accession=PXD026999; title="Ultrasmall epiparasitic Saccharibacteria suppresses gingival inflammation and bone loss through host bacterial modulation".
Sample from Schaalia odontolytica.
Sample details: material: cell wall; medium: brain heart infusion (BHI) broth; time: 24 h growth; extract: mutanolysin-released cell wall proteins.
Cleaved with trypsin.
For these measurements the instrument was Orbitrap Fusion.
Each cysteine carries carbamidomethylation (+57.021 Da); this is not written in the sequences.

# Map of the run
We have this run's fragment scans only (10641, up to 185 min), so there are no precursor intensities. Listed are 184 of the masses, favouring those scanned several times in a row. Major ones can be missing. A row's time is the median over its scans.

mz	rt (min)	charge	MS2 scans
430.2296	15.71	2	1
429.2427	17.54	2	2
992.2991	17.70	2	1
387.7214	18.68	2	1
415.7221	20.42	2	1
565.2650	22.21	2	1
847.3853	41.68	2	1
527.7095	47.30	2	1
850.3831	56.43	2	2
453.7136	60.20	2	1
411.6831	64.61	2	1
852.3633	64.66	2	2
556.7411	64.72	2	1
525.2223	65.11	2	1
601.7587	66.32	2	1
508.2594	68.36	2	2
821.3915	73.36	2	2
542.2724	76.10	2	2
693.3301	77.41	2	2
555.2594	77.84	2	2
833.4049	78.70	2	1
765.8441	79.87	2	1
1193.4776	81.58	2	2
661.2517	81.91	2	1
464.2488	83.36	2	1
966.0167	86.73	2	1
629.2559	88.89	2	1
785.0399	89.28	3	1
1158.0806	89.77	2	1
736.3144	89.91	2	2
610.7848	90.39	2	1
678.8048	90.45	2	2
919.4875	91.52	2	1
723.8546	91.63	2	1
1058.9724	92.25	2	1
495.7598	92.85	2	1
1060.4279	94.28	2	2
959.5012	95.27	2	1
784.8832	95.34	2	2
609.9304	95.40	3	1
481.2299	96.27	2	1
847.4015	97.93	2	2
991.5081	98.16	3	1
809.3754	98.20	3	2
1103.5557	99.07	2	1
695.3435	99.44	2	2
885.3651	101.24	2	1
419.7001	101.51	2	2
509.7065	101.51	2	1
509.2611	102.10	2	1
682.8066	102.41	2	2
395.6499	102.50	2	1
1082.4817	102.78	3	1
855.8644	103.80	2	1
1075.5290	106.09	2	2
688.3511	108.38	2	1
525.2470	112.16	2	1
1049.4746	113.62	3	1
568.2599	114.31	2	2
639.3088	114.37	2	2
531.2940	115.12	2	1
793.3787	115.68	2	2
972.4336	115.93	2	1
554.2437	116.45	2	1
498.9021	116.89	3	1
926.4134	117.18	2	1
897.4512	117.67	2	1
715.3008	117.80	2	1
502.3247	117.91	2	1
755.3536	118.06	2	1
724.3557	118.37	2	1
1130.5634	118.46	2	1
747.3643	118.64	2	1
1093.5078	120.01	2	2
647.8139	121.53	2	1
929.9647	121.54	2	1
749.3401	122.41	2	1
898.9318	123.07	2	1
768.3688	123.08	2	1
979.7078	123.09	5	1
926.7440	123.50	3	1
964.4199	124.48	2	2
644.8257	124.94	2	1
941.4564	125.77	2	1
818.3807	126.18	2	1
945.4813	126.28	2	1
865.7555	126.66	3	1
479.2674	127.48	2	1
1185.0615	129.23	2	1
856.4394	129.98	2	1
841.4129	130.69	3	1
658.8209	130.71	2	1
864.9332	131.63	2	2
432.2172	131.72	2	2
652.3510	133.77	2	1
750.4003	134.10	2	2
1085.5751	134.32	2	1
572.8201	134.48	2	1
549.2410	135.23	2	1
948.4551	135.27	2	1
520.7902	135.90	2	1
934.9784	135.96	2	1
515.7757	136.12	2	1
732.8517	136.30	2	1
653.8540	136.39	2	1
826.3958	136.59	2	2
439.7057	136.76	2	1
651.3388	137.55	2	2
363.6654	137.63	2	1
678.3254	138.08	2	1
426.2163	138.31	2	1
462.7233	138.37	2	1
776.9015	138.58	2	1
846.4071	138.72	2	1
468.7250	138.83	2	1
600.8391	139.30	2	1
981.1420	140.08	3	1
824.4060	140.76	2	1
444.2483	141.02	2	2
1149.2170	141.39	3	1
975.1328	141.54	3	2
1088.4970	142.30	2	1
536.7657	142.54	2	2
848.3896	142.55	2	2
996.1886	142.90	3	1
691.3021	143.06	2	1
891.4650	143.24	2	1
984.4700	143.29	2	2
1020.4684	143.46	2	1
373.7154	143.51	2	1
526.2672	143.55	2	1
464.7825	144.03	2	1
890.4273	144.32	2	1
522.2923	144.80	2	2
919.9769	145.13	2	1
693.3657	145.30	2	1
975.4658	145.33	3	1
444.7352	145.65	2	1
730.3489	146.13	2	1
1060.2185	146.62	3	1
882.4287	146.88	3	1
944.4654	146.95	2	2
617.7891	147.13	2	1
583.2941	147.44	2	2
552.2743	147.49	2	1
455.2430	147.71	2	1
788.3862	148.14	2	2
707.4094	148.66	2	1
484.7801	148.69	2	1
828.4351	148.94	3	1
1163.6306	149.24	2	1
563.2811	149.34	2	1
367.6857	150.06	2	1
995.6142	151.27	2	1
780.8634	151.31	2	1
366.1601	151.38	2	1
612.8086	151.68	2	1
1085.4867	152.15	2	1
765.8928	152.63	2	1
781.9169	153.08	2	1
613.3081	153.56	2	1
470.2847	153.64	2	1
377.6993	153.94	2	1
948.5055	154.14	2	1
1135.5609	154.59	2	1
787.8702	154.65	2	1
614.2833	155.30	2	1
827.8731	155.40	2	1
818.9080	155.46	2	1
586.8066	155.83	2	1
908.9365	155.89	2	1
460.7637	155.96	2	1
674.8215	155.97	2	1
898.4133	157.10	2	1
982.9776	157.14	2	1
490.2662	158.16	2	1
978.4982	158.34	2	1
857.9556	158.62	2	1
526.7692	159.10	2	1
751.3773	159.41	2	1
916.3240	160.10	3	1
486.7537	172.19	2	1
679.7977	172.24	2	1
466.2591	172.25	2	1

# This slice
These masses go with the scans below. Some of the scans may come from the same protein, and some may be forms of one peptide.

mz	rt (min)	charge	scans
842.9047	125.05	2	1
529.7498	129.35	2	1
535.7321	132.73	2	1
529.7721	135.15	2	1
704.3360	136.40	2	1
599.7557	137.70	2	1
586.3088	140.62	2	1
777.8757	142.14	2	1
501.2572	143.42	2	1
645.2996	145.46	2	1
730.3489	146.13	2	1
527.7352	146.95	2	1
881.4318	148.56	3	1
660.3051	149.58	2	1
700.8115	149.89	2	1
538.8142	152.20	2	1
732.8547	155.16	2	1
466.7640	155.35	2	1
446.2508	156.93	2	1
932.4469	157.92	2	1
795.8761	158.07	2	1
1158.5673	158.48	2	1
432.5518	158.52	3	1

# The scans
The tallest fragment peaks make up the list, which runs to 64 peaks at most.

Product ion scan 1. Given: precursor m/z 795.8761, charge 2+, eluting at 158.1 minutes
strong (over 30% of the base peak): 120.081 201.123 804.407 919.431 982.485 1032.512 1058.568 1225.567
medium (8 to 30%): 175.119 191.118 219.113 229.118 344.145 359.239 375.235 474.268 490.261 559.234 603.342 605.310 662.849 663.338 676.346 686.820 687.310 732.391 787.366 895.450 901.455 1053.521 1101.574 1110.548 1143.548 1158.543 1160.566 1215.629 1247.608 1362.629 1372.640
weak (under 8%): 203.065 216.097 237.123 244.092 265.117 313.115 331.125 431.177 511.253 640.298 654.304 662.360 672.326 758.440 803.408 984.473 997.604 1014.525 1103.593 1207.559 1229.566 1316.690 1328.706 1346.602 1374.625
Top hit: DIDSQLDQAMDALR
Confidence: 99%
Source protein: Energy-dependent translational throttle protein EttA (ettA, A0A0V8RSY7)
Peak identities: 175.119: y1, 201.123: a2, 203.065: int. DS, 216.097: int. SQ, 229.118: b2, 244.092: int. DQ, 313.115: int. DSQ-H2O, 331.125: int. DSQ, 344.145: b3, 359.239: y3, 431.177: b4, 474.268: y4, 559.234: b5, 605.310: y5, 654.304: b6-H2O, 672.326: b6, 676.346: y6, 787.366: parent-NH3++, 804.407: y7, 919.431: y8, 1032.512: y9, 1143.548: y10-NH3, 1160.566: y10, 1247.608: y11, 1362.629: y12

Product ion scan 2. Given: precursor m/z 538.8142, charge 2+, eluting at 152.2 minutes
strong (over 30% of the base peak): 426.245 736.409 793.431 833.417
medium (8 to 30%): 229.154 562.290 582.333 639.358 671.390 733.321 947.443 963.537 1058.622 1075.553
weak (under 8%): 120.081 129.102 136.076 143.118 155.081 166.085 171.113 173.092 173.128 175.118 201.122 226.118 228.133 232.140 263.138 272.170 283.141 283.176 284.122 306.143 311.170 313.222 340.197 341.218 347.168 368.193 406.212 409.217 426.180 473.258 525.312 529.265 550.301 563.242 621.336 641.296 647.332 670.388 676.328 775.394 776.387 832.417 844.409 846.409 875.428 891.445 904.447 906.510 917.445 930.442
Top hit: LGIGPGGVPGPR
Confidence: 99%
Source protein: Peptidyl-tRNA hydrolase (pth, A0A2I1HYN9)
Peak identities: 143.118: a2, 155.081: int. GP, 171.113: b2, 175.118: y1, 228.133: int. GIG, 272.170: y2, 311.170: int. PGGV, 313.222: a4, 341.218: b4, 409.217: y4-NH3, 426.245: y4, 525.312: y5, 582.333: y6, 639.358: y7, 736.409: y8, 793.431: y9, 906.510: y10, 963.537: y11

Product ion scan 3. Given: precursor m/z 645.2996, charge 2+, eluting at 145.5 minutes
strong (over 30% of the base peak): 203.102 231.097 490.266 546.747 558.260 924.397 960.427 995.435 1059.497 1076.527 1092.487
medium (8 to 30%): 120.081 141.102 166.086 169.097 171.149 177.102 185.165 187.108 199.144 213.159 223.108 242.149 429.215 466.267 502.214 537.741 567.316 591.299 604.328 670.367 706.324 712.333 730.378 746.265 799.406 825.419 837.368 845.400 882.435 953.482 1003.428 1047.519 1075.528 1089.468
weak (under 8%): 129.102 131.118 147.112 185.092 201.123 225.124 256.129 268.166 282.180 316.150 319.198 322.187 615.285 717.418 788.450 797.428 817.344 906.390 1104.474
Top hit: TEVDDYTFTAK
Confidence: 99%
Source protein: ABC transporter substrate-binding protein (APY09_03500, A0A0V8RZI8)
Peak identities: 120.081: immonium F, 129.102: y1-H2O, 147.112: y1, 201.123: y2-NH3, 203.102: a2, 231.097: b2, 319.198: y3, 466.267: y4, 567.316: y5, 730.378: y6, 845.400: y7, 960.427: y8, 1059.497: y9

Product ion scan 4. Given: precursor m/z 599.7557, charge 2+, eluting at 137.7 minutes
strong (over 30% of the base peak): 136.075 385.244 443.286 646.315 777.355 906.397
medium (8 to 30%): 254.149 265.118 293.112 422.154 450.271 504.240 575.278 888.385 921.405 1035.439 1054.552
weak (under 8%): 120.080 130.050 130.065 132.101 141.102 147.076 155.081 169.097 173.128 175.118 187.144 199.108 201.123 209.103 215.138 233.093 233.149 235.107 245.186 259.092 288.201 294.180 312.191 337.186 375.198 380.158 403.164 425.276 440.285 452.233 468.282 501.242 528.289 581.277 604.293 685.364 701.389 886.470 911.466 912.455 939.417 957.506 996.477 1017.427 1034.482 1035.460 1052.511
Top hit: YEEMAAEAER
Confidence: 99%
Source protein: Energy-dependent translational throttle protein EttA (ettA, A0A0V8RSY7)
Peak identities: 136.075: immonium Y, 175.118: y1, 259.092: int. EE, 265.118: a2, 293.112: b2, 375.198: y3, 403.164: int. EMAA, 422.154: b3, 504.240: y4, 575.278: y5, 646.315: y6, 777.355: y7, 888.385: y8-H2O, 906.397: y8, 1017.427: y9-H2O, 1035.439: y9

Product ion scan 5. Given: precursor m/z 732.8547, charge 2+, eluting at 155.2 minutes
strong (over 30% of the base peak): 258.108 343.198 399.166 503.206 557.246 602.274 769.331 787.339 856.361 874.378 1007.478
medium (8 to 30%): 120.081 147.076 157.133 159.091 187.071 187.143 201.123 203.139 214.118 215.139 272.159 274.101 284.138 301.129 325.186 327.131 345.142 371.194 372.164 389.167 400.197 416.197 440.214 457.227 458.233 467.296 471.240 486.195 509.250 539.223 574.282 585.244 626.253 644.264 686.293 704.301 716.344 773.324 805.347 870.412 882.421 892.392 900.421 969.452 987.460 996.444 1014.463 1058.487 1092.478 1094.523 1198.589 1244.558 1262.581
Top hit: ADAISPWDGTFTIA
Confidence: 90%
Source protein: ABC transporter substrate-binding protein (APY09_03500, A0A0V8RZI8)
Peak identities: 120.081: immonium F, 159.091: immonium W, 187.071: b2, 203.139: y2, 258.108: b3, 343.198: a4, 371.194: b4, 399.166: int. PWD, 440.214: b5-H2O, 458.233: b5, 996.444: b10-H2O, 1007.478: y9, 1014.463: b10, 1094.523: y10, 1244.558: b12-H2O, 1262.581: b12

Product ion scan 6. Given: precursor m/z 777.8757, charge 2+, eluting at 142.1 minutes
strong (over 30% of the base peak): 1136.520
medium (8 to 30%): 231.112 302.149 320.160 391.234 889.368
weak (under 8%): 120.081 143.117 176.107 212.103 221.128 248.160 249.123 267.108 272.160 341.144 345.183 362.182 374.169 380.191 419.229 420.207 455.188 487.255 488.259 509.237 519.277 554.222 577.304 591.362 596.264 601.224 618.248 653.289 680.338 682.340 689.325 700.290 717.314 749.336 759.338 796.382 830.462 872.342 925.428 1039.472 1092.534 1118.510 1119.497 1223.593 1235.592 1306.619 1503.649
Top hit: FTAVPNENYVGDTK
Confidence: 99%
Source protein: ABC transporter substrate-binding protein (APY09_03500, A0A0V8RZI8)
Peak identities: 120.081: immonium F, 212.103: int. PN, 221.128: a2, 231.112: b2-H2O, 248.160: y2, 249.123: b2, 272.160: int. TAV, 302.149: b3-H2O, 320.160: b3, 341.144: int. PNE, 391.234: a4, 419.229: b4, 420.207: y4, 455.188: int. PNEN, 519.277: y5, 618.248: int. PNENY, 682.340: y6, 796.382: y7, 925.428: y8, 1039.472: y9, 1118.510: b10-NH3, 1119.497: y10-NH3, 1136.520: y10, 1235.592: y11, 1306.619: y12

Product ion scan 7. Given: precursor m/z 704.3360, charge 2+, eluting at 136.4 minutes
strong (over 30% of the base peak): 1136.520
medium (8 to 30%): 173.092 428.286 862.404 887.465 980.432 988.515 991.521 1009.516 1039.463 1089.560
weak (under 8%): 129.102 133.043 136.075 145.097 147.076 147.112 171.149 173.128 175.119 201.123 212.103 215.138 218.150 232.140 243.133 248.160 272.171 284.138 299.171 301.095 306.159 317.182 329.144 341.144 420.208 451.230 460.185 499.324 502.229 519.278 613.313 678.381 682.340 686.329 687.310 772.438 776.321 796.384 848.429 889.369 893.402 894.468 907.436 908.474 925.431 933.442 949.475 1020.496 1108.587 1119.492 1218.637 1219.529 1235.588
Relative to scan 6, this peptide measures about 147.08 Da lighter. Shared peaks include that scan's y4, y5, y6, y7, y8, y9, y10 and y11.
Top hit: TAVPNENYVGDTK
Confidence: 90%
Source protein: ABC transporter substrate-binding protein (APY09_03500, A0A0V8RZI8)
Peak identities: 129.102: y1-H2O, 136.075: immonium Y, 145.097: a2, 147.112: y1, 173.092: b2, 248.160: y2, 341.144: int. PNE, 420.208: y4, 519.278: y5, 682.340: y6, 796.384: y7, 925.431: y8, 1039.463: y9, 1119.492: y10-NH3, 1136.520: y10, 1235.588: y11

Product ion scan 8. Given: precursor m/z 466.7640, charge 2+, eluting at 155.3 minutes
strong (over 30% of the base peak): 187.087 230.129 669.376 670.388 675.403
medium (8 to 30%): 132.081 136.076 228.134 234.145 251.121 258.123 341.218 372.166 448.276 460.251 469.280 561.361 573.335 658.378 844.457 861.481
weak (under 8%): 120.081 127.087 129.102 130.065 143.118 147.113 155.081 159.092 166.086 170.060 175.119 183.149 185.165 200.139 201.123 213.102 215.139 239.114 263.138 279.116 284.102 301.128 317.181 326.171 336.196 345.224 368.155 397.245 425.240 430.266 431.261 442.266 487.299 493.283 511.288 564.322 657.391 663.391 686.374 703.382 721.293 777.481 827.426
Top hit: AWNLITSK
Confidence: 99%
Source protein: ABC transporter substrate-binding protein (APY09_03500, A0A0V8RZI8)
Peak identities: 129.102: y1-H2O, 147.113: y1, 159.092: immonium W, 200.139: int. NL-CO, 215.139: int. IT, 228.134: int. NL, 230.129: a2, 234.145: y2, 258.123: b2, 301.128: int. WN, 317.181: y3-H2O, 341.218: int. NLI, 372.166: b3, 430.266: y4-H2O, 442.266: int. NLIT, 448.276: y4, 561.361: y5, 657.391: y6-H2O, 658.378: y6-NH3, 675.403: y6, 844.457: y7-NH3, 861.481: y7

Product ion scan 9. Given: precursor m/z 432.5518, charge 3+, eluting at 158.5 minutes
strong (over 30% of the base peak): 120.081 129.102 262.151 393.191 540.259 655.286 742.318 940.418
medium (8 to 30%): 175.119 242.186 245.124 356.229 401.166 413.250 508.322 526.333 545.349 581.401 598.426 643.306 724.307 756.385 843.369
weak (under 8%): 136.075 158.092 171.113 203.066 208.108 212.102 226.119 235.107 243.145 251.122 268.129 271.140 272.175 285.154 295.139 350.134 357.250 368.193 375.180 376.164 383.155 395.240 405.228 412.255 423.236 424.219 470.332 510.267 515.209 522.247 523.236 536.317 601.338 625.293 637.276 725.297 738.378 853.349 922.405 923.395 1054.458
Top hit: LKNPTSDFMSR
Confidence: 98%
Source protein: ABC transporter substrate-binding protein (APY09_03500, A0A0V8RZI8)
Peak identities: 120.081: immonium F, 158.092: y1-NH3, 175.119: y1, 203.066: int. SD, 212.102: int. NP, 242.186: b2, 243.145: int. KN, 245.124: y2-NH3, 262.151: y2, 350.134: int. SDF, 356.229: b3, 375.180: y3-H2O, 376.164: y3-NH3, 393.191: y3, 401.166: int. PTSD, 522.247: y4-H2O, 523.236: y4-NH3, 536.317: b5-H2O, 540.259: y4, 637.276: y5-H2O, 655.286: y5, 724.307: y6-H2O, 725.297: y6-NH3, 738.378: b7-H2O, 742.318: y6, 756.385: b7, 843.369: y7, 922.405: y8-H2O, 923.395: y8-NH3, 940.418: y8, 1054.458: y9

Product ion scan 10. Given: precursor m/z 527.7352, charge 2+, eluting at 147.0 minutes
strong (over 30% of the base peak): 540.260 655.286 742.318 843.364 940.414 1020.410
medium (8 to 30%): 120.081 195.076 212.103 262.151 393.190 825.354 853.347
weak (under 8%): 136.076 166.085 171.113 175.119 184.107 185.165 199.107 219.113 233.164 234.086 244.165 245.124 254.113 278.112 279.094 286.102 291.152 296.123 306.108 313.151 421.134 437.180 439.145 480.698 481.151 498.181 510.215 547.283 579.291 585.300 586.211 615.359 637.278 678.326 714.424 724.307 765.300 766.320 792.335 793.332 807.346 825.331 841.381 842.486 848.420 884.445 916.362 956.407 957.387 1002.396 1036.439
Relative to scan 9, this peptide measures about 241.18 Da lighter. Shared peaks include scan 9's y1, y2, y3, y4, y5, y6, y7 and y8.
Top hit: NPTSDFMSR
Confidence: 99%
Source protein: ABC transporter substrate-binding protein (APY09_03500, A0A0V8RZI8)
Peak identities: 120.081: immonium F, 171.113: int. PT-CO, 175.119: y1, 184.107: a2, 195.076: b2-NH3, 199.107: int. PT, 212.103: b2, 245.124: y2-NH3, 262.151: y2, 296.123: b3-NH3, 313.151: b3, 393.190: y3, 498.181: b5-NH3, 540.260: y4, 637.278: y5-H2O, 655.286: y5, 724.307: y6-H2O, 742.318: y6, 825.354: y7-H2O, 843.364: y7, 940.414: y8

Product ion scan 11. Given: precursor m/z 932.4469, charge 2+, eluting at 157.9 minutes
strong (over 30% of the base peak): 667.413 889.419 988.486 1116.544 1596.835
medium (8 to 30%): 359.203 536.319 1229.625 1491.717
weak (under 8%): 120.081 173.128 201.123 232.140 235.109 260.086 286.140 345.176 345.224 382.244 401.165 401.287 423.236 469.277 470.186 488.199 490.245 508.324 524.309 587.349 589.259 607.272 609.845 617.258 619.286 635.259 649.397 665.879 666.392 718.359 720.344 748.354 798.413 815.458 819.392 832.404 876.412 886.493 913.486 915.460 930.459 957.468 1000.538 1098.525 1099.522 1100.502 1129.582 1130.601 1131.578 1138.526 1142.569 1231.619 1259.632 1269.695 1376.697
Top hit: SDGLDFIQVGNVEMPSR
Confidence: 99%
Source protein: Energy-dependent translational throttle protein EttA (ettA, A0A0V8RSY7)
Peak identities: 120.081: immonium F, 260.086: b3, 286.140: int. DGL, 359.203: y3, 401.165: int. DGLD, 470.186: b5-H2O, 488.199: b5, 490.245: y4, 607.272: a6, 617.258: b6-H2O, 619.286: y5, 635.259: b6, 718.359: y6, 748.354: b7, 832.404: y7, 876.412: b8, 889.419: y8, 957.468: b9-H2O, 988.486: y9, 1098.525: y10-H2O, 1099.522: y10-NH3, 1116.544: y10, 1229.625: y11, 1376.697: y12, 1491.717: y13

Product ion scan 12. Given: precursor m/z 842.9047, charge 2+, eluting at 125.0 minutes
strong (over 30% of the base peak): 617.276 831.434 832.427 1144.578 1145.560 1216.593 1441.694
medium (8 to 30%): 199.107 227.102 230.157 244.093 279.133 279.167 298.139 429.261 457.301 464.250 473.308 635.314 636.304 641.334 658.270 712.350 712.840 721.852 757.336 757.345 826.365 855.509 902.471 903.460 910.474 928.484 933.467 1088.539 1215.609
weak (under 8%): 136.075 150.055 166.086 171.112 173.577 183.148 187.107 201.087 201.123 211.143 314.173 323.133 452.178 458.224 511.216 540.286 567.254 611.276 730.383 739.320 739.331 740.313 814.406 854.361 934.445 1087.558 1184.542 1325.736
Top hit: ENPEAGGQAPVGNGPYK
Confidence: 99%
Source protein: ABC transporter substrate-binding protein (APY09_03500, A0A0V8RZI8)
Peak identities: 136.075: immonium Y, 244.093: b2, 298.139: int. PEA, 323.133: b3-H2O, 452.178: b4-H2O, 464.250: y4, 635.314: y6, 712.350: y15-H2O++, 712.840: y15-NH3++, 814.406: y8-NH3, 826.365: a9, 831.434: y8, 854.361: b9, 902.471: y9, 1087.558: y11, 1144.578: y12, 1215.609: y13, 1441.694: y15

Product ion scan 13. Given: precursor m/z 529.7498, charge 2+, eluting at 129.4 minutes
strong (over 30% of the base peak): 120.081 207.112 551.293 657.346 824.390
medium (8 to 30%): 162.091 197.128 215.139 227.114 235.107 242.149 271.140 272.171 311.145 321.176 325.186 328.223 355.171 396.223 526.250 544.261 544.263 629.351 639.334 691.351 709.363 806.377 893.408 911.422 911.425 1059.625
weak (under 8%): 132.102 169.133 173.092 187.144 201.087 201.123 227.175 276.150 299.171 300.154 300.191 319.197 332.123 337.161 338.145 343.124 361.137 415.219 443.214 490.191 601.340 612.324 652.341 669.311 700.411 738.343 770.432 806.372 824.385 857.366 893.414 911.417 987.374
Top hit: FSDGTPVQAH
Confidence: 99%
Source protein: ABC transporter substrate-binding protein (APY09_03500, A0A0V8RZI8)
Peak identities: 120.081: immonium F, 169.133: int. PV-CO, 197.128: int. PV, 207.112: a2, 227.114: y2, 235.107: b2, 276.150: y5++, 299.171: int. VQA, 325.186: int. PVQ, 332.123: b3-H2O, 337.161: y3-H2O, 338.145: y3-NH3, 355.171: y3, 361.137: int. SDGT, 396.223: int. PVQA, 490.191: b5-H2O, 551.293: y5, 652.341: y6, 691.351: y7-H2O, 709.363: y7, 806.377: y8-H2O, 824.390: y8, 893.408: y9-H2O, 911.422: y9

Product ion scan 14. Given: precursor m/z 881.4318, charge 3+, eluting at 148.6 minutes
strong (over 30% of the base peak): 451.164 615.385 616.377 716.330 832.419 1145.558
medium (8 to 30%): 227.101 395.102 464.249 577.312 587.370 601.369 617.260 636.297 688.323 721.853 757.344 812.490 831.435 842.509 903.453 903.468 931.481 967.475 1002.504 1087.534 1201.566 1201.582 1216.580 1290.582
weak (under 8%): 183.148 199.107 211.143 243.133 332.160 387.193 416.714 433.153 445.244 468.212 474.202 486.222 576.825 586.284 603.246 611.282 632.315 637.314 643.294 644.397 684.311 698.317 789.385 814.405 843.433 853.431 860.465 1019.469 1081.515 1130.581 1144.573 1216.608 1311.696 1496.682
Compared with scan 12, this peptide measures about 957.48 Da heavier. The peaks in common include that scan's y4, y8 and y12. Shifted by that mass: scan 12's b2 to 1201.566 (b11 here).
Top hit: YAPLPDSTLENPEAGGQAPVGNGPYK
Confidence: 90%
Source protein: ABC transporter substrate-binding protein (APY09_03500, A0A0V8RZI8)
Peak identities: 332.160: b3, 445.244: b4, 464.249: y4, 814.405: y8-NH3, 831.435: y8, 1087.534: b10, 1144.573: y12, 1201.566: b11

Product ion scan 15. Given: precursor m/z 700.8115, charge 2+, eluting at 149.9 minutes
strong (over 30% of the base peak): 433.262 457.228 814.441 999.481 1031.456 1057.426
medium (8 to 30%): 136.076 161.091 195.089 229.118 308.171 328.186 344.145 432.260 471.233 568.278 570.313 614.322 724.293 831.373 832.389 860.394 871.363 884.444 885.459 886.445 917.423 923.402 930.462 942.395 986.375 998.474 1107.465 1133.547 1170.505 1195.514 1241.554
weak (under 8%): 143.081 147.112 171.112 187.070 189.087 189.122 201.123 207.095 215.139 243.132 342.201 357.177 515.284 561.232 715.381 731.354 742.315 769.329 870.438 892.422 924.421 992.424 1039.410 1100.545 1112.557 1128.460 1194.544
Top hit: GHLYPYEGNYST
Confidence: 99%
Source protein: Energy-dependent translational throttle protein EttA (ettA, A0A0V8RSY7)
Peak identities: 136.076: immonium Y, 189.087: y2-H2O, 195.089: b2, 207.095: y2, 308.171: b3, 357.177: b6-H2O++, 471.233: b4, 561.232: int. PYEGN, 568.278: b5, 724.293: int. PYEGNY, 731.354: b6, 860.394: b7, 917.423: b8, 1031.456: b9, 1194.544: b10

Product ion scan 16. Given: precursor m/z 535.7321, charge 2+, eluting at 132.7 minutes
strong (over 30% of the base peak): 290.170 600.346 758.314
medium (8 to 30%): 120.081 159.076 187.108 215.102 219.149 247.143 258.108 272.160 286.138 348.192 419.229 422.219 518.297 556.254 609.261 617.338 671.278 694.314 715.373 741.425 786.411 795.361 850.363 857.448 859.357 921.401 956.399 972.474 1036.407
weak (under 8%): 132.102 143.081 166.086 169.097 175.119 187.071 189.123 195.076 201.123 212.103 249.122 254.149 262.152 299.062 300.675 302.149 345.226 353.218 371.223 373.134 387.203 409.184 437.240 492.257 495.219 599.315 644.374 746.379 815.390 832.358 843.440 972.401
Compared with scan 10, this peptide measures about 15.99 Da heavier. The peaks in common include that scan's b2, y1 and y2. Moved by the same mass: scan 10's y3 to 409.184, y4 to 556.254, y5 to 671.278, y6 to 758.314, y7 to 859.357.
Top hit: NPTSDFM[Oxidation]SR
Confidence: 99%
Source protein: ABC transporter substrate-binding protein (APY09_03500, A0A0V8RZI8)
Peak identities: 120.081: immonium F, 175.119: y1, 195.076: b2-NH3, 212.103: b2, 262.152: y2, 409.184: y3, 492.257: y4-CH4SO, 556.254: y4, 671.278: y5, 694.314: y6-CH4SO, 758.314: y6, 795.361: y7-CH4SO, 859.357: y7, 956.399: y8

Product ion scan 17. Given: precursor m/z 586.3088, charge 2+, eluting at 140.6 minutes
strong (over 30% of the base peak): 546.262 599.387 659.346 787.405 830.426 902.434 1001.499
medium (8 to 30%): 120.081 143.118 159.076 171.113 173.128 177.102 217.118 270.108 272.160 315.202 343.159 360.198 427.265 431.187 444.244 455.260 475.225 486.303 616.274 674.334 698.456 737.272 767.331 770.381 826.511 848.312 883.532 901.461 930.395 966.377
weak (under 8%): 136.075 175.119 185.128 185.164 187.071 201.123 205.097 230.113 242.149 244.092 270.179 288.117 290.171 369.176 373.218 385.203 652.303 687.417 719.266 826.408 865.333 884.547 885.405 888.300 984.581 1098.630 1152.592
Top hit: AVVDQLADQGR
Confidence: 99%
Source protein: Mannose-1-phosphate guanylyltransferase (APY09_05215, A0A0V8RRZ1)
Peak identities: 143.118: a2, 159.076: int. AD-CO, 171.113: b2, 175.119: y1, 185.128: int. LA, 187.071: int. AD, 242.149: int. QL, 244.092: int. DQ, 270.179: b3, 343.159: int. VDQ, 360.198: y3, 475.225: y4, 546.262: y5, 659.346: y6, 770.381: y7-NH3, 787.405: y7, 885.405: y8-NH3, 902.434: y8, 1001.499: y9

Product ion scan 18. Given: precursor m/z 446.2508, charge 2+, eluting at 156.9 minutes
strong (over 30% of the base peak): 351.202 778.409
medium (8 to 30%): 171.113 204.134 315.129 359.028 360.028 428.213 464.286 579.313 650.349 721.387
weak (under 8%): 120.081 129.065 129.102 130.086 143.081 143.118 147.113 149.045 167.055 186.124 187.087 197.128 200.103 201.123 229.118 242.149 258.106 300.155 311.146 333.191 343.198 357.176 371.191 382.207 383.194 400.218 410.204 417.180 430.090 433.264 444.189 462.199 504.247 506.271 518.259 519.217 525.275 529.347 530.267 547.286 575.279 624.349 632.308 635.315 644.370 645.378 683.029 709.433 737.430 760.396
Top hit: LGAADIFGK
Confidence: 99%
Source protein: Energy-dependent translational throttle protein EttA (ettA, A0A0V8RSY7)
Peak identities: 120.081: immonium F, 129.065: int. GA, 129.102: y1-H2O, 130.086: y1-NH3, 143.081: int. AA, 143.118: a2, 147.113: y1, 171.113: b2, 186.124: y2-H2O, 200.103: int. GAA, 201.123: int. DI-CO, 204.134: y2, 229.118: int. DI, 242.149: b3, 258.106: int. AAD, 300.155: int. ADI, 315.129: int. GAAD, 333.191: y3-H2O, 351.202: y3, 371.191: int. AADI, 400.218: a5, 410.204: b5-H2O, 428.213: b5, 464.286: y4, 579.313: y5, 650.349: y6, 721.387: y7, 760.396: y8-H2O, 778.409: y8

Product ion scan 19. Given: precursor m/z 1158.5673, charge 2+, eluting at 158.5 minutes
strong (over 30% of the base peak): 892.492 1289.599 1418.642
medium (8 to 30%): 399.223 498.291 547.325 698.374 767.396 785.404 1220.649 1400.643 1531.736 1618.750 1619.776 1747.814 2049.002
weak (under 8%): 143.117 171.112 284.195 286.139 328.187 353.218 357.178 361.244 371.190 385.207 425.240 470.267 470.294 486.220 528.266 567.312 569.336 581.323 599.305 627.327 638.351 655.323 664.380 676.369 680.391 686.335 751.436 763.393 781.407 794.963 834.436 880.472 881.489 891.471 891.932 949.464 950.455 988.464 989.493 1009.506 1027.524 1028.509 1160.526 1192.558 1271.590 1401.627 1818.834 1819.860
Top hit: AVLDVAESIEPNEDASEWTIK
Confidence: 99%
Source protein: ABC transporter substrate-binding protein (APY09_03500, A0A0V8RZI8)
Peak identities: 143.117: a2, 171.112: b2, 284.195: b3, 286.139: int. DVA, 328.187: int. VLD, 361.244: y3, 399.223: b4, 470.294: a5, 498.291: b5, 547.325: y4, 569.336: b6, 676.369: y5, 698.374: b7, 763.393: y6, 767.396: b8-H2O, 785.404: b8, 834.436: y7, 880.472: b9-H2O, 949.464: y8, 950.455: y17-H2O++, 1009.506: b10-H2O, 1027.524: b10, 1192.558: y10, 1271.590: y11-H2O, 1289.599: y11, 1400.643: y12-H2O, 1401.627: y12-NH3, 1418.642: y12, 1531.736: y13, 1618.750: y14, 1747.814: y15, 1818.834: y16

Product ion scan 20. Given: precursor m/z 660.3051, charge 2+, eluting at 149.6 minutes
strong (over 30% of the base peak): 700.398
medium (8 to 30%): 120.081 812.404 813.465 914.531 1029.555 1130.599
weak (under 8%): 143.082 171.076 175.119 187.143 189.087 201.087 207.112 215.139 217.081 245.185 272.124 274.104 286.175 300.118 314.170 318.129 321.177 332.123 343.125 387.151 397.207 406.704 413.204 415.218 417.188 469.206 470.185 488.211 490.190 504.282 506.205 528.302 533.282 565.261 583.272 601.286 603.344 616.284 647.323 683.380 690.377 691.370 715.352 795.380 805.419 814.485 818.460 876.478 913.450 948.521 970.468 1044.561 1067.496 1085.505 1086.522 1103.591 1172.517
Relative to scan 13, the neutral mass is about 261.11 Da heavier. Moved by the same mass, divided by the ion's charge: scan 13's y3 to 616.284 (y5 here), y5 to 812.404 (y7 here), y5++ to 406.704 (y7++ here), y6 to 913.450 (y8 here), y7 to 970.468 (y9 here).
Top hit: FSDGTPVQAHNF
Confidence: 99%
Source protein: ABC transporter substrate-binding protein (APY09_03500, A0A0V8RZI8)
Peak identities: 120.081: immonium F, 207.112: a2, 274.104: int. DGT, 332.123: b3-H2O, 406.704: y7++, 417.188: y3, 490.190: b5-H2O, 533.282: int. PVQAH, 616.284: y5, 647.323: int. PVQAHN, 715.352: y6, 795.380: y7-NH3, 812.404: y7, 913.450: y8, 970.468: y9, 1067.496: y10-H2O, 1085.505: y10

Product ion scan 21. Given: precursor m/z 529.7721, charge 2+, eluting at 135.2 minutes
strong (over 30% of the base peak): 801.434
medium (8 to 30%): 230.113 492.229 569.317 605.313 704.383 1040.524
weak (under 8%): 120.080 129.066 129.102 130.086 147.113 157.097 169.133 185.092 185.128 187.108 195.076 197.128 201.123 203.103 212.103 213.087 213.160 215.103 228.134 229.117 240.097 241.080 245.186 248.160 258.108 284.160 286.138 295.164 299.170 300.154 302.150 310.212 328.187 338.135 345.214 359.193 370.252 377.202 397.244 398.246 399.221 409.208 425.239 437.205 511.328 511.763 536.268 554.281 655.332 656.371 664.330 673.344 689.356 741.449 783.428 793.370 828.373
Top hit: QEPVLDETK
Confidence: 99%
Source protein: Energy-dependent translational throttle protein EttA (ettA, A0A0V8RSY7)
Peak identities: 129.102: y1-H2O, 130.086: y1-NH3, 147.113: y1, 169.133: int. PV-CO, 197.128: int. PV, 201.123: int. LD-CO, 213.160: int. VL, 229.117: int. LD, 230.113: a2, 240.097: b2-H2O, 241.080: b2-NH3, 248.160: y2, 258.108: b2, 310.212: int. PVL, 328.187: int. VLD, 338.135: b3-NH3, 359.193: y3-H2O, 377.202: y3, 425.239: int. PVLD, 437.205: b4-NH3, 492.229: y4, 554.281: int. PVLDE, 605.313: y5, 655.332: int. PVLDET, 664.330: b6-H2O, 704.383: y6, 783.428: y7-H2O, 793.370: b7-H2O, 801.434: y7

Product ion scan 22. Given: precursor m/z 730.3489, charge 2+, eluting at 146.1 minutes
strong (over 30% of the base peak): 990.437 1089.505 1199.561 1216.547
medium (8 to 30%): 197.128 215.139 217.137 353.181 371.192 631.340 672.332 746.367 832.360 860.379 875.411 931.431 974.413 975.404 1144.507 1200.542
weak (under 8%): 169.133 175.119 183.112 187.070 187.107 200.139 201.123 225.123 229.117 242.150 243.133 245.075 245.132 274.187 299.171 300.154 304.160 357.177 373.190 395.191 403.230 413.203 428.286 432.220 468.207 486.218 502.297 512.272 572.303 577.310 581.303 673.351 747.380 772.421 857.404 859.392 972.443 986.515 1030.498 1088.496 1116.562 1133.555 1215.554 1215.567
Top hit: IMAGLDEPSNGEAR
Confidence: 90%
Source protein: Energy-dependent translational throttle protein EttA (ettA, A0A0V8RSY7)
Peak identities: 175.119: y1, 217.137: a2, 245.132: b2, 373.190: b4, 432.220: y4, 859.392: y8, 974.413: y9, 1144.507: y11, 1215.554: y12

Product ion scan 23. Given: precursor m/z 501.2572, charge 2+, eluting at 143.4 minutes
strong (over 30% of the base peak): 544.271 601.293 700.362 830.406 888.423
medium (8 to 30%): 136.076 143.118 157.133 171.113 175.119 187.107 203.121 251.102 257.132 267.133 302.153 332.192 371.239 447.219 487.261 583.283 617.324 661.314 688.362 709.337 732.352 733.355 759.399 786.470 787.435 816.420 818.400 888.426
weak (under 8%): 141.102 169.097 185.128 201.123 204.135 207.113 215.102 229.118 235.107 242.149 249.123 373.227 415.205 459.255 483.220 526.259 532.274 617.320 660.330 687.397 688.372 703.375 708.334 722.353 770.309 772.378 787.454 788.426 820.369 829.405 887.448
Top hit: IGMVGPN[Deamidated]GAGK
Confidence: 99%
Source protein: Energy-dependent translational throttle protein EttA (ettA, A0A0V8RSY7)
Peak identities: 143.118: a2, 171.113: b2, 187.107: y2-NH3, 204.135: y2, 302.153: b3, 332.192: y4, 447.219: y5, 544.271: y6, 601.293: y7, 700.362: y8, 709.337: b8-H2O, 888.423: y10

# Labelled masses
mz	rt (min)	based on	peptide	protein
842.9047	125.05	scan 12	ENPEAGGQAPVGNGPYK	ABC transporter substrate-binding protein (A0A0V8RZI8)
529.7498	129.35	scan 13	FSDGTPVQAH	ABC transporter substrate-binding protein (A0A0V8RZI8)
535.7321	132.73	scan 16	NPTSDFM[Oxidation]SR	ABC transporter substrate-binding protein (A0A0V8RZI8)
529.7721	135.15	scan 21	QEPVLDETK	ettA
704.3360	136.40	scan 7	TAVPNENYVGDTK	ABC transporter substrate-binding protein (A0A0V8RZI8)
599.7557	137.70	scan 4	YEEMAAEAER	ettA
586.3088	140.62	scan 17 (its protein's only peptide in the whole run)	AVVDQLADQGR	Mannose-1-phosphate guanylyltransferase (A0A0V8RRZ1) (rests on one peptide)
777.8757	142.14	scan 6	FTAVPNENYVGDTK	ABC transporter substrate-binding protein (A0A0V8RZI8)
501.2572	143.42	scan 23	IGMVGPN[Deamidated]GAGK	ettA
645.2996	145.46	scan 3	TEVDDYTFTAK	ABC transporter substrate-binding protein (A0A0V8RZI8)
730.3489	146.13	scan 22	IMAGLDEPSNGEAR	ettA
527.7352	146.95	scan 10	NPTSDFMSR	ABC transporter substrate-binding protein (A0A0V8RZI8)
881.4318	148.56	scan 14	YAPLPDSTLENPEAGGQAPVGNGPYK	ABC transporter substrate-binding protein (A0A0V8RZI8)
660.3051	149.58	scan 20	FSDGTPVQAHNF	ABC transporter substrate-binding protein (A0A0V8RZI8)
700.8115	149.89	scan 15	GHLYPYEGNYST	ettA
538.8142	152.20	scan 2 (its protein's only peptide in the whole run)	LGIGPGGVPGPR	pth (rests on one peptide)
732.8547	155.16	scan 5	ADAISPWDGTFTIA	ABC transporter substrate-binding protein (A0A0V8RZI8)
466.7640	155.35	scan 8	AWNLITSK	ABC transporter substrate-binding protein (A0A0V8RZI8)
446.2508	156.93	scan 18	LGAADIFGK	ettA
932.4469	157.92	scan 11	SDGLDFIQVGNVEMPSR	ettA
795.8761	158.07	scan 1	DIDSQLDQAMDALR	ettA
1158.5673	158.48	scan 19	AVLDVAESIEPNEDASEWTIK	ABC transporter substrate-binding protein (A0A0V8RZI8)
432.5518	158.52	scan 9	LKNPTSDFMSR	ABC transporter substrate-binding protein (A0A0V8RZI8)

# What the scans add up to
- Scans 1, 4, 11, 15, 18, 21, 22 and 23: 8 peptides of Energy-dependent translational throttle protein EttA (ettA, A0A0V8RSY7). These scans cover residues 34-44, 50-63, 75-83, 91-99, 138-151, 234-245, 293-302 and 409-425 of its 560 residues.
- Scans 3, 5, 6, 7, 8, 9, 10, 12, 13, 14, 16, 19 and 20: 12 peptides of ABC transporter substrate-binding protein (APY09_03500, A0A0V8RZI8). These scans cover residues 78-98, 105-116, 119-126, 152-173, 179-204, 217-230 and 366-379 of its 532 residues.